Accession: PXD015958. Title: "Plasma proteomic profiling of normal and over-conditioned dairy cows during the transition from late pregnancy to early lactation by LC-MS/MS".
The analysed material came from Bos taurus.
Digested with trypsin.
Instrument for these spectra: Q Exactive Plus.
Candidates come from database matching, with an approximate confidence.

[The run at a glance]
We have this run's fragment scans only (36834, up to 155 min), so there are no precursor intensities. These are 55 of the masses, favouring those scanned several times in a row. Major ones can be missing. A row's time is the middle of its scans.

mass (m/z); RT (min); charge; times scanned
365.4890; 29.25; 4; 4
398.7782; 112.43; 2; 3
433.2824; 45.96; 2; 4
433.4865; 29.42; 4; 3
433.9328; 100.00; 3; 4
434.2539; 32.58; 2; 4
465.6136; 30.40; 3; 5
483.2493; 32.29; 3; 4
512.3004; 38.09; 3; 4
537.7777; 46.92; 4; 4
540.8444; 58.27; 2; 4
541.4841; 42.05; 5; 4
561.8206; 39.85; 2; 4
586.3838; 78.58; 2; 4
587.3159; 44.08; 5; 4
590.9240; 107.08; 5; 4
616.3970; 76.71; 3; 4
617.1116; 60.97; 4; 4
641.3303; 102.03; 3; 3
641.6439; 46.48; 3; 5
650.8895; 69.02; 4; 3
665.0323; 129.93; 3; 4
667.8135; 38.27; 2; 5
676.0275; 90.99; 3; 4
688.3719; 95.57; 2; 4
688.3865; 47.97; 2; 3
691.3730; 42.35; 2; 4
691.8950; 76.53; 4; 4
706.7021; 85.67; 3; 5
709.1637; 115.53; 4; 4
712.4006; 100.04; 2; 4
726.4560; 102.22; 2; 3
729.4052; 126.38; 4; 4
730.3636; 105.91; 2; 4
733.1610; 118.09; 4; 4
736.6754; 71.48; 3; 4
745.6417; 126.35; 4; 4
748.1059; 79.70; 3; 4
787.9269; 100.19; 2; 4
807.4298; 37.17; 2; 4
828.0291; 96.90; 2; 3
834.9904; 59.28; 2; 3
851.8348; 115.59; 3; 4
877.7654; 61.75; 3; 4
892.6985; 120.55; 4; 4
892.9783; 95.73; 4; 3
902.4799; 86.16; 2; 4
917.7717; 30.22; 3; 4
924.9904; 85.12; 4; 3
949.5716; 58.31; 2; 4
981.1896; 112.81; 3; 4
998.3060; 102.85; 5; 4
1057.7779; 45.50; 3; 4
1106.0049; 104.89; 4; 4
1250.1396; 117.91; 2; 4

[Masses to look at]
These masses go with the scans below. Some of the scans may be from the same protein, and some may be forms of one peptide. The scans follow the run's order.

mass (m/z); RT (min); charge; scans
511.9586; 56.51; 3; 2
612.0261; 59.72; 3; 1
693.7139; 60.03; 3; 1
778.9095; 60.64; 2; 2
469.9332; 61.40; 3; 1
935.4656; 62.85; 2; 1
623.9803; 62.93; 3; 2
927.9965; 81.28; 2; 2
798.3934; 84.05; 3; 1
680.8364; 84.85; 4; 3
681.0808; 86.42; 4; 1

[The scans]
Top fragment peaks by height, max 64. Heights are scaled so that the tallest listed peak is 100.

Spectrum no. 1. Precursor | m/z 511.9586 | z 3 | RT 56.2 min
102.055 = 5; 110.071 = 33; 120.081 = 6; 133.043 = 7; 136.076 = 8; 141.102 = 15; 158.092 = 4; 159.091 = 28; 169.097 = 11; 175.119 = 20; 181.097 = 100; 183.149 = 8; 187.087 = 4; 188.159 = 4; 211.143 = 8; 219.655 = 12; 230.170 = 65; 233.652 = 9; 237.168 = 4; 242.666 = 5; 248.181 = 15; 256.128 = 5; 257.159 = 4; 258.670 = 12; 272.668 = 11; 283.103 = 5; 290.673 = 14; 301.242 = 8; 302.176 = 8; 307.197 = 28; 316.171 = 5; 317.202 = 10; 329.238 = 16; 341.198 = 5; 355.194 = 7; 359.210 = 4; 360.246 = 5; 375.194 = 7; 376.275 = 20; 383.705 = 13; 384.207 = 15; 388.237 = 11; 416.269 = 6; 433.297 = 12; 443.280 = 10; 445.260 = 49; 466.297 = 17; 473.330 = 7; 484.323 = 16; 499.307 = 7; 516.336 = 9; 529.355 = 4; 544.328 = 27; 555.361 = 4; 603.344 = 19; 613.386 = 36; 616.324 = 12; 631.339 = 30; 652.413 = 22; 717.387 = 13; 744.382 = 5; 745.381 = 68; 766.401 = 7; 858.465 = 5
Peak annotations: y1 +K(tmt) (376.275); b1 +(tmt)-S (317.202); b2 +A (388.237); b3 +G (445.260); b4 +W (631.339); b5 +N (745.381); b6 +I (858.465); a2 (360.246); a4 (603.344); a5 (717.387); Imm-W (159.091); cleaved tag (230.170)
Peptide: (tmt)-SAGWNIPMAK(tmt) isolated at M+1 [0.99]

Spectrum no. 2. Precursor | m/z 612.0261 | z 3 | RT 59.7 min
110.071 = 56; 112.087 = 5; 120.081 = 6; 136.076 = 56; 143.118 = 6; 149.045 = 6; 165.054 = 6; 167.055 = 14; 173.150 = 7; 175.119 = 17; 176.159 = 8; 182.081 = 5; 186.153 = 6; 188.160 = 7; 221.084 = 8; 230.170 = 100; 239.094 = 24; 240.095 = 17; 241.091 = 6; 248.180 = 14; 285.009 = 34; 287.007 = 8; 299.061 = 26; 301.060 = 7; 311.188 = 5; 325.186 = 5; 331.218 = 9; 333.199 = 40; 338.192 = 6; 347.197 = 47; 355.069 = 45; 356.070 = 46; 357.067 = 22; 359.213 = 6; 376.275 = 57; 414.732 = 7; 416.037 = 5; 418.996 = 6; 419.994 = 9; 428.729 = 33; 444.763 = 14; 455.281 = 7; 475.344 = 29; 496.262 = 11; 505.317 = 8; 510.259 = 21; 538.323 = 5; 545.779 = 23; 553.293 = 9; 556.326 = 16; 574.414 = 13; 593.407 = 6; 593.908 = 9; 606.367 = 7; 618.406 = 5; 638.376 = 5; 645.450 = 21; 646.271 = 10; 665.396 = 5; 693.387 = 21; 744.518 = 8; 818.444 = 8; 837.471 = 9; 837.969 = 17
Peak annotations: y1 +K(tmt) (376.275); y2 +V (475.344); y3 +V (574.414); y4 +A (645.450); y5 +V (744.518); b2 +(tmt)-PQ (455.281); b3 +T (556.326); b4 +H (693.387); b4++ (347.197); b5++ +Y (428.729); b6++ +Y (510.259); b7++ +A (545.779); b3-H2O (538.323); b4-H2O++ (338.192); a4 (665.396); Imm-H (110.071); Imm-Y (136.076); cleaved tag (230.170)
Peptide: (tmt)-PQTHYYAVAVVK(tmt) [0.99]

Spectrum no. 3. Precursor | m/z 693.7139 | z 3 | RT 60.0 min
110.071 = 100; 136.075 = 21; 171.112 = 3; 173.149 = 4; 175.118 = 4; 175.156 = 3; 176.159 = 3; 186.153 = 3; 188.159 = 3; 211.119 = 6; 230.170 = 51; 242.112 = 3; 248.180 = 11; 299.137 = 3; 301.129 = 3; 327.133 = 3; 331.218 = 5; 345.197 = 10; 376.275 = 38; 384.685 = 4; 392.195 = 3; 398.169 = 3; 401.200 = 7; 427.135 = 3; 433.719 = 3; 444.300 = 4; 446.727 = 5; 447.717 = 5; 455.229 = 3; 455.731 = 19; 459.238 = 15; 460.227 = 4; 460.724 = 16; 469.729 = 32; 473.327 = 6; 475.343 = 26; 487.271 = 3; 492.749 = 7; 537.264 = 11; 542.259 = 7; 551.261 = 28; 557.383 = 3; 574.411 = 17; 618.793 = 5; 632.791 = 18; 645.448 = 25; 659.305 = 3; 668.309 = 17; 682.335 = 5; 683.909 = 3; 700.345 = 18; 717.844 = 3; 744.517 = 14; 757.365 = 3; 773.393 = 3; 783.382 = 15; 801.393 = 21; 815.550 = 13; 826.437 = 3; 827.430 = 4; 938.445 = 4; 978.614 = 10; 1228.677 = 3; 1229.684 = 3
Compared with scan 2, this peptide measures about 245.06 Da heavier. Shared peaks include that scan's y1, y2, y3, y4 and y5. Shifted by that mass, divided by the ion's charge: scan 2's b2 to 700.345 (b4 here), b3 to 801.393 (b5 here), b4 to 938.445 (b6 here), b4++ to 469.729 (b6++ here), b5++ to 551.261 (b7++ here).
Peak annotations: y1 +K(tmt) (376.275); y2 +V (475.343); y3 +V (574.411); y4 +A (645.448); y5 +V (744.517); y6 +A (815.550); y7 +Y (978.614); b1 +(tmt)-D (345.197); b2 +N (459.238); b4 +P(ox)Q (700.345); b5 +T (801.393); b6 +H (938.445); b6++ (469.729); b7++ +Y (551.261); b8++ +Y (632.791); b9++ +A (668.309); b10++ +V (717.844); y3-NH3 (557.383); b4-H2O (682.335); b5-H2O (783.382); b6-H2O++ (460.724); b7-H2O++ (542.259); b9-H2O++ (659.305); a5 (773.393); internal AV (171.112); internal P(ox)Q (242.112); internal YY-CO (299.137); internal HY (301.129); internal YY (327.133); internal YYA (398.169); Imm-H (110.071); Imm-Y (136.075); cleaved tag (230.170)
Peptide: (tmt)-DNP(ox)QTHYYAVAVVK(tmt) [0.75]

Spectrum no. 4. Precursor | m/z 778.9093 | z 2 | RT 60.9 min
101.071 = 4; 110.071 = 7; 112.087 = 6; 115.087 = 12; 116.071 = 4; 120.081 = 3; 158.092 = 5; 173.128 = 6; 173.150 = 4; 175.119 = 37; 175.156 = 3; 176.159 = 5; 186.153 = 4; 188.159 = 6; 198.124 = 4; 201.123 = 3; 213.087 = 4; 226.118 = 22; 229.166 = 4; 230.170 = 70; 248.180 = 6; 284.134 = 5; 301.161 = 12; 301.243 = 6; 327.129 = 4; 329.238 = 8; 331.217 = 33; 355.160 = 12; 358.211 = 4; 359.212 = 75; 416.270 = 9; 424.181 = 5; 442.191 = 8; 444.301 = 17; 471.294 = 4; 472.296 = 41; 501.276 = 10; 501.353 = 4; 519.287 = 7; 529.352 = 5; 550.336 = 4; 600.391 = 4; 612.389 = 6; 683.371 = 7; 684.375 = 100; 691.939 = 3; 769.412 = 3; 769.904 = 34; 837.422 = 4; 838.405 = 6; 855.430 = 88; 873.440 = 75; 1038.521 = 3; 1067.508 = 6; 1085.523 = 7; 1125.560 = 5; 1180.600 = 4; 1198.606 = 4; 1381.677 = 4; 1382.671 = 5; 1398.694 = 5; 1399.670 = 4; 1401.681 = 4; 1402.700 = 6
Peak annotations: no assignments
Peptide: not identified

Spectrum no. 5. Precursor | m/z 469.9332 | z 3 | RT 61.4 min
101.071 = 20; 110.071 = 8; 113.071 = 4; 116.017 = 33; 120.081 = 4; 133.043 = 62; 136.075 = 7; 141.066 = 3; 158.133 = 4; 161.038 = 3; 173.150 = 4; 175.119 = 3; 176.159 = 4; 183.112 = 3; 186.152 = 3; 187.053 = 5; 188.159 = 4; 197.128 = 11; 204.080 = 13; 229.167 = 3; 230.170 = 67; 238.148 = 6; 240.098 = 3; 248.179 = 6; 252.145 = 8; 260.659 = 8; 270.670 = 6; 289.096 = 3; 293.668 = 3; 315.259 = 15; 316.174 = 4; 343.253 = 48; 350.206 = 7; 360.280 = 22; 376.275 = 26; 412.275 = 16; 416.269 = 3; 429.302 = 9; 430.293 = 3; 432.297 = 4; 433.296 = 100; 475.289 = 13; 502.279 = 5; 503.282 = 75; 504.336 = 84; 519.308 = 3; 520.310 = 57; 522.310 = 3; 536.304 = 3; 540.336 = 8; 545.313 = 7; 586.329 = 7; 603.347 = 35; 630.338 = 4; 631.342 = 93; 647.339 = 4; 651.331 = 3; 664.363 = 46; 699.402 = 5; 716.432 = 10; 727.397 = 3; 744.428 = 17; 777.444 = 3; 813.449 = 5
Peak annotations: y1 +K(tmt) (376.275); y2 +G (433.296); y3 +A (504.336); y4 +C(cam) (664.363); y5 +L (777.444); b1 +(tmt)-L (343.253); b2 +C(cam) (503.282); b3 +Q (631.342); b4 +L (744.428); y2-NH3 (416.269); y4-NH3 (647.339); b4-NH3 (727.397); a1 (315.259); a2 (475.289); a3 (603.347); a4 (716.432); internal C(cam)Q (289.096); Imm-Q (101.071); Imm-C(cam) (133.043); cleaved tag (230.170)
Peptide: (tmt)-LC(cam)QLC(cam)AGK(tmt) [0.99]

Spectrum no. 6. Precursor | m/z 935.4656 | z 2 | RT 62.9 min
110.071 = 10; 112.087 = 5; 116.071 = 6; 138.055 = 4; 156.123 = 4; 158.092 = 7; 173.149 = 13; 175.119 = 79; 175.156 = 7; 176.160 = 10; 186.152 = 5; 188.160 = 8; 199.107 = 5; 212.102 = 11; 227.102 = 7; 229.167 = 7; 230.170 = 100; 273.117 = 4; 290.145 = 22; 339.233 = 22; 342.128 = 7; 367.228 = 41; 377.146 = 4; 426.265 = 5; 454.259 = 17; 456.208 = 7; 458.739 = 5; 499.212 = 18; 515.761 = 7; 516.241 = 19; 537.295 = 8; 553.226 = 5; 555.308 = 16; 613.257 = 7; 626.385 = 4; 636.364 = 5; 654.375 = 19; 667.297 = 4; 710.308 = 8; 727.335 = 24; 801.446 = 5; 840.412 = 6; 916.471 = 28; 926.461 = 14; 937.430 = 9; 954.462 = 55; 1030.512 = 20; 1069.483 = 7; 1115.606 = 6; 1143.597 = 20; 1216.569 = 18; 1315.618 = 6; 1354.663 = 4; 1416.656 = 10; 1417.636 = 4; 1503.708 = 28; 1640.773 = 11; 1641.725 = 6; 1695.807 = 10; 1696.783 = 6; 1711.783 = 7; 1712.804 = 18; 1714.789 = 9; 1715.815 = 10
Peak annotations: y1 +R (175.119); y2 +D (290.145); y4 +PE (516.241); y6 +PN (727.335); y7 +L (840.412); y8 +N (954.462); y9 +D (1069.483); y11 +VF (1315.618); y13 +ST (1503.708); b1 +(tmt)-H (367.228); b2 +S (454.259); b3 +T (555.308); b4 +V (654.375); b5 +F (801.446); b6 +D (916.471); b7 +N (1030.512); b7++ (515.761); b8 +L (1143.597); b13 (1695.807); y1-NH3 (158.092); y2-NH3 (273.117); y4-NH3 (499.212); y5-NH3 (613.257); y6-NH3 (710.308); y8-NH3 (937.430); b3-H2O (537.295); b4-H2O (636.364); a1 (339.233); a2 (426.265); a4 (626.385); a8 (1115.606); precursor-H2O++ (926.461); internal PE-CO (199.107); internal PN (212.102); internal PE (227.102); internal PED (342.128); internal FDN (377.146); internal PNPED (553.226); Imm-H (110.071); Imm-R-NH3 (112.087); cleaved tag (230.170)
Peptide: (tmt)-HSTVFDNLPNPEDR [0.99]

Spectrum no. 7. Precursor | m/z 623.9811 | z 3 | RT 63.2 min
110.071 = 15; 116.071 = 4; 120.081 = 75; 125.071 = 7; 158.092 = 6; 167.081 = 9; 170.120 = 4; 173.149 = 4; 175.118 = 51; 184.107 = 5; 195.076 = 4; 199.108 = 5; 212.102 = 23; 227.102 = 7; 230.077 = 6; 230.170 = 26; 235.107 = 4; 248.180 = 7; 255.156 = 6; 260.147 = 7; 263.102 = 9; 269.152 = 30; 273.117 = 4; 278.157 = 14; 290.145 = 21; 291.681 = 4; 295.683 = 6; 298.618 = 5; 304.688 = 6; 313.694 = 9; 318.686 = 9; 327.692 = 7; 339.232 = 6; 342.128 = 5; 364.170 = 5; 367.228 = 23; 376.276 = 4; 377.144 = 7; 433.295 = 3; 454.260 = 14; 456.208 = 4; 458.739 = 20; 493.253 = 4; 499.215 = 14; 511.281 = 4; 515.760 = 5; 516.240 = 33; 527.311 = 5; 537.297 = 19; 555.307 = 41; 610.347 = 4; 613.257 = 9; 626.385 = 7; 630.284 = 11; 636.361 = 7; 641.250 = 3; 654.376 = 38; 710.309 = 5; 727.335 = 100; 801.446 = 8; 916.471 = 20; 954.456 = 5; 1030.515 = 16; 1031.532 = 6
Same neutral mass as scan 6, in a different charge state and at about the same time. The peaks in common include scan 6's b6, b7, b7++, y1, y2, y4, y6 and y8.
Peak annotations: y1 +R (175.118); y2 +D (290.145); y4 +PE (516.240); y5 +N (630.284); y6 +P (727.335); y6++ (364.170); y8 +NL (954.456); b1 +(tmt)-H (367.228); b2 +S (454.260); b3 +T (555.307); b3++ (278.157); b4 +V (654.376); b4++ (327.692); b5 +F (801.446); b6 +D (916.471); b6++ (458.739); b7 +N (1030.515); b7++ (515.760); y1-NH3 (158.092); y2-NH3 (273.117); y4-NH3 (499.215); y5-NH3 (613.257); y6-NH3 (710.309); b3-H2O (537.297); b3-H2O++ (269.152); b4-H2O (636.361); b4-H2O++ (318.686); a1 (339.232); a3 (527.311); a4 (626.385); internal PN-CO (184.107); internal PE-CO (199.108); internal PN (212.102); internal PE (227.102); internal DN (230.077); internal FD-CO (235.107); internal FD (263.102); internal PED (342.128); internal FDN (377.144); Imm-H (110.071); Imm-F (120.081); cleaved tag (230.170)
Peptide: (tmt)-HSTVFDNLPNPEDR [0.99]

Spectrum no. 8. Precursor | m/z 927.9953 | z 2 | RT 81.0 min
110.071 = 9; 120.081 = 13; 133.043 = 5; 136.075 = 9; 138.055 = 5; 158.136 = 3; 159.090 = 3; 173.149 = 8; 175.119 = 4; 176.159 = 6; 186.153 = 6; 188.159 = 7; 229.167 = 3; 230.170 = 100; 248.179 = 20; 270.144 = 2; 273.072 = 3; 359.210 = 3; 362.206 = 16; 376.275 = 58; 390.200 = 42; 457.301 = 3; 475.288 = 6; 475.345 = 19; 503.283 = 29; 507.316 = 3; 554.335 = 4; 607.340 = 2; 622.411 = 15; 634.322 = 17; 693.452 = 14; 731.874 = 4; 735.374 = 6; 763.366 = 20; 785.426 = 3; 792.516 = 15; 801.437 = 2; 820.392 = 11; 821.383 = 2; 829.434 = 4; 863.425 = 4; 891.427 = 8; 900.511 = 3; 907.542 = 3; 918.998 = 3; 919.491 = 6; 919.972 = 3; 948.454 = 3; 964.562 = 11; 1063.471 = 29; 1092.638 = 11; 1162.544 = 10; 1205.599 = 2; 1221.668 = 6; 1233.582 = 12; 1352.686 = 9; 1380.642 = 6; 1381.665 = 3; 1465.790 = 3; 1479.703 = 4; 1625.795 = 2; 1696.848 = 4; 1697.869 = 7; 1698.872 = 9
Peak annotations: y1 +K(tmt) (376.275); y2 +V (475.345); y3 +F (622.411); y4 +A (693.452); y5 +V (792.516); y6 +D (907.542); y7 +G (964.562); y9 +GA (1092.638); y10 +E (1221.668); y11 +M (1352.686); y12 +L (1465.790); b1 +(tmt)-C(cam) (390.200); b2 +L (503.283); b3 +M (634.322); b4 +E (763.366); b5 +G (820.392); b6 +A (891.427); b7 +G (948.454); b8 +D (1063.471); b9 +V (1162.544); b10 +A (1233.582); b11 +F (1380.642); b12 +V (1479.703); a1 (362.206); a2 (475.288); a4 (735.374); a6 (863.425); precursor-H2O++ (918.998); precursor-NH3++ (919.491); Imm-F (120.081); Imm-C(cam) (133.043); cleaved tag (230.170)
Peptide: (tmt)-C(cam)LMEGAGDVAFVK(tmt) [0.99]

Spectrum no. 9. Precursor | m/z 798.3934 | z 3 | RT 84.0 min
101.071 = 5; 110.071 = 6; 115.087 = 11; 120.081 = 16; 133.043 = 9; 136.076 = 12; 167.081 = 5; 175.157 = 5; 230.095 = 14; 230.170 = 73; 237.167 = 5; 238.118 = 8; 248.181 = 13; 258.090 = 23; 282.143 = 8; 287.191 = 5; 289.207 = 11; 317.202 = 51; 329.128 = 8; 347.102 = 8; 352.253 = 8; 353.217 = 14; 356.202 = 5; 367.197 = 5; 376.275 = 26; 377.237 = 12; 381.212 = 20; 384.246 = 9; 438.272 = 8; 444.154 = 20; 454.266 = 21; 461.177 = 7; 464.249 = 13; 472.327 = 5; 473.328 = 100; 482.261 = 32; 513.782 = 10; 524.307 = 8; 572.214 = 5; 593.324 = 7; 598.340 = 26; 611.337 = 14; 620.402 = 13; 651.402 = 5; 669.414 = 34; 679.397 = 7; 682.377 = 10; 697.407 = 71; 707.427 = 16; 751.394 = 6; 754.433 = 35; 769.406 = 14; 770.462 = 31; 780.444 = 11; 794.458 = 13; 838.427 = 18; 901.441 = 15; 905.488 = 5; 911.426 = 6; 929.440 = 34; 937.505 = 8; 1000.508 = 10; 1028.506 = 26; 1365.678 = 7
Peak annotations: y1 +K(tmt) (376.275); y2 +P (473.328); y2++ (237.167); y3 +F (620.402); y4 +S (707.427); y5 +S (794.458); y10 (1365.678); b1 +(tmt)-F (377.237); b2 +F (524.307); b3 +S (611.337); b4 +A (682.377); b5 +S (769.406); b6 +C(cam) (929.440); b7 +V (1028.506); y6-NH3 (905.488); b3-H2O (593.324); b5-H2O (751.394); b6-H2O (911.426); a6 (901.441); a7 (1000.508); internal PC(cam)A (329.128); internal C(cam)AD (347.102); internal PC(cam)AD (444.154); internal PC(cam)ADQ (572.214); Imm-Q (101.071); Imm-F (120.081); Imm-C(cam) (133.043); cleaved tag (230.170)
Peptide: (tmt)-FFSASC(cam)VPC(cam)ADQSSFPK(tmt) [0.99]

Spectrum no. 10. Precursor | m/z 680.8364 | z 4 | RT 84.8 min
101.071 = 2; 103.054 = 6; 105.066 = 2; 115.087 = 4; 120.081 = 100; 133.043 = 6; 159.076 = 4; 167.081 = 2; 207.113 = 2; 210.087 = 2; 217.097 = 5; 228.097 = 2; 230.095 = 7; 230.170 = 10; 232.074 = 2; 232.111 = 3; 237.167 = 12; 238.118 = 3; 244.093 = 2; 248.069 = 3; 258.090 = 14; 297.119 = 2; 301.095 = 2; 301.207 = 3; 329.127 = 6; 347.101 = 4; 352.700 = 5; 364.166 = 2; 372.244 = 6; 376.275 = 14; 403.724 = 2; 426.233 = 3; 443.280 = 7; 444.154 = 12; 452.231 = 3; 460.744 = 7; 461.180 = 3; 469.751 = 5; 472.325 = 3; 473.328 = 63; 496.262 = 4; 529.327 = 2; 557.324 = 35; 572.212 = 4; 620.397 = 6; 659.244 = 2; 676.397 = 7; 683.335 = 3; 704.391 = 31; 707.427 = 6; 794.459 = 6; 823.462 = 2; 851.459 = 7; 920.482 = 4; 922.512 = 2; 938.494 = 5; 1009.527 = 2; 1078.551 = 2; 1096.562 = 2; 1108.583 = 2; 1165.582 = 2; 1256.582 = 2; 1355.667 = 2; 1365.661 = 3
Compared with scan 9, the neutral mass is about 327.16 Da heavier. Recurring here: that scan's y1, y2, y2++, y3, y4, y5 and y10. Moved by the same mass: scan 9's b1 to 704.391 (b5 here), b2 to 851.459 (b6 here), b3 to 938.494 (b7 here), b4 to 1009.527 (b8 here), b5 to 1096.562 (b9 here).
Peak annotations: y1 +K(tmt) (376.275); y2 +P (473.328); y2++ (237.167); y3 +F (620.397); y4 +S (707.427); y5 +S (794.459); y6 +Q (922.512); y8 +AD (1108.583); y10 +PC(cam) (1365.661); y10++ (683.335); b1 +(tmt)-A (301.207); b2 +A (372.244); b3 +A (443.280); b4 +N (557.324); b5 +F (704.391); b6 +F (851.459); b7 +S (938.494); b8 +A (1009.527); b9 +S (1096.562); b10 +C(cam) (1256.582); b11 +V (1355.667); b7-H2O (920.482); b9-H2O (1078.551); a4 (529.327); a5 (676.397); a6 (823.462); internal SA (159.076); internal PC(cam)-CO (230.095); internal C(cam)A (232.074); internal DQ (244.093); internal SC(cam) (248.069); internal PC(cam) (258.090); internal PC(cam)A (329.127); internal C(cam)AD (347.101); internal PC(cam)AD (444.154); internal PC(cam)ADQ (572.212); internal PC(cam)ADQS (659.244); Imm-Q (101.071); Imm-F (120.081); Imm-C(cam) (133.043); cleaved tag (230.170)
Peptide: (tmt)-AAANFFSASC(cam)VPC(cam)ADQSSFPK(tmt) [0.99]

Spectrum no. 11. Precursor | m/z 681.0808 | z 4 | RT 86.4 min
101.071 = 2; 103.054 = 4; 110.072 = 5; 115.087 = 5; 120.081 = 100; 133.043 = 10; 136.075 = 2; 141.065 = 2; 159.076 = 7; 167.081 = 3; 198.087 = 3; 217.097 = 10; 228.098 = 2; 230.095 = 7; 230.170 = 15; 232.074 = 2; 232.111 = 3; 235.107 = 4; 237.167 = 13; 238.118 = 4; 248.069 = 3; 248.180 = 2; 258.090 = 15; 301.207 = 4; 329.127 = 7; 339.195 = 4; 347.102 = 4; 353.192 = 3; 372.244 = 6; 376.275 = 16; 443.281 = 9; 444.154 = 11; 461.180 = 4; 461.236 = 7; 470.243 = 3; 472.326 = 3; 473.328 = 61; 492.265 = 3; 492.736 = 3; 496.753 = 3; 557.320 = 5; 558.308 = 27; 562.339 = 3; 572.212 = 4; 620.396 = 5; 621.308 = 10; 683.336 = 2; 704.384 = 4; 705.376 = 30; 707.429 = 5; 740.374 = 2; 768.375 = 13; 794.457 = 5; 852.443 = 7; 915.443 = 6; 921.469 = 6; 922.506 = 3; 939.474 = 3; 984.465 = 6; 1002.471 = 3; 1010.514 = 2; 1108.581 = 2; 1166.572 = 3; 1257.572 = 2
Against scan 10, this peptide measures about 0.98 Da heavier. Shared peaks include that scan's y1, y2, y2++, y3, y4, y5, y8 and y10++. Shifted by that mass: scan 10's b4 to 558.308, b5 to 705.376, b6 to 852.443, b7 to 939.474, b8 to 1010.514.
Peak annotations: y1 +K(tmt) (376.275); y2 +P (473.328); y2++ (237.167); y3 +F (620.396); y4 +S (707.429); y5 +S (794.457); y8 +ADQ (1108.581); y10++ +PC(cam) (683.336); b1 +(tmt)-A (301.207); b2 +A (372.244); b3 +A (443.281); b4 +N(deam) (558.308); b5 +F (705.376); b6 +F (852.443); b7 +S (939.474); b8 +A (1010.514); b10 +SC(cam) (1257.572); b7-H2O (921.469); internal SA-H2O (141.065); internal SA (159.076); internal FS-H2O (217.097); internal PC(cam)-CO (230.095); internal C(cam)A (232.074); internal FS (235.107); internal SC(cam) (248.069); internal PC(cam) (258.090); internal PC(cam)A (329.127); internal C(cam)AD (347.102); internal PC(cam)AD (444.154); internal PC(cam)ADQ (572.212); Imm-Q (101.071); Imm-F (120.081); Imm-C(cam) (133.043); cleaved tag (230.170)
Peptide: (tmt)-AAAN(deam)FFSASC(cam)VPC(cam)ADQSSFPK(tmt) [0.98]

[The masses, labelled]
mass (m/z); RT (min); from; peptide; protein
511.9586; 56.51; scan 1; (tmt)-SAGWNIPMAK(tmt) isolated at M+1; TF
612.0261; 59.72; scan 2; (tmt)-PQTHYYAVAVVK(tmt); TF (or a close relative)
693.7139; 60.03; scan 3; (tmt)-DNP(ox)QTHYYAVAVVK(tmt) (uncertain); TF, if the peptide is right
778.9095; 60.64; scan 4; not assigned; -
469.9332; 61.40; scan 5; (tmt)-LC(cam)QLC(cam)AGK(tmt); TF
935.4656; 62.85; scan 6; (tmt)-HSTVFDNLPNPEDR; TF
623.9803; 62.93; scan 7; (tmt)-HSTVFDNLPNPEDR; TF
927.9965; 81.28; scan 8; (tmt)-C(cam)LMEGAGDVAFVK(tmt); TF
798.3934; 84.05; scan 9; (tmt)-FFSASC(cam)VPC(cam)ADQSSFPK(tmt); TF
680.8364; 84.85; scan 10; (tmt)-AAANFFSASC(cam)VPC(cam)ADQSSFPK(tmt); TF
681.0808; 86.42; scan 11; (tmt)-AAAN(deam)FFSASC(cam)VPC(cam)ADQSSFPK(tmt); TF

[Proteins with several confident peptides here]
- Scans 1, 2, 5, 6, 7, 8, 9, 10 and 11: 7 peptides of Serotransferrin (TF, Q29443). These scans cover residues 109-120, 143-152, 167-195 and 217-243 of its 704 residues. 1 of the peptides could also come from a close relative. Scan 3 may belong here too.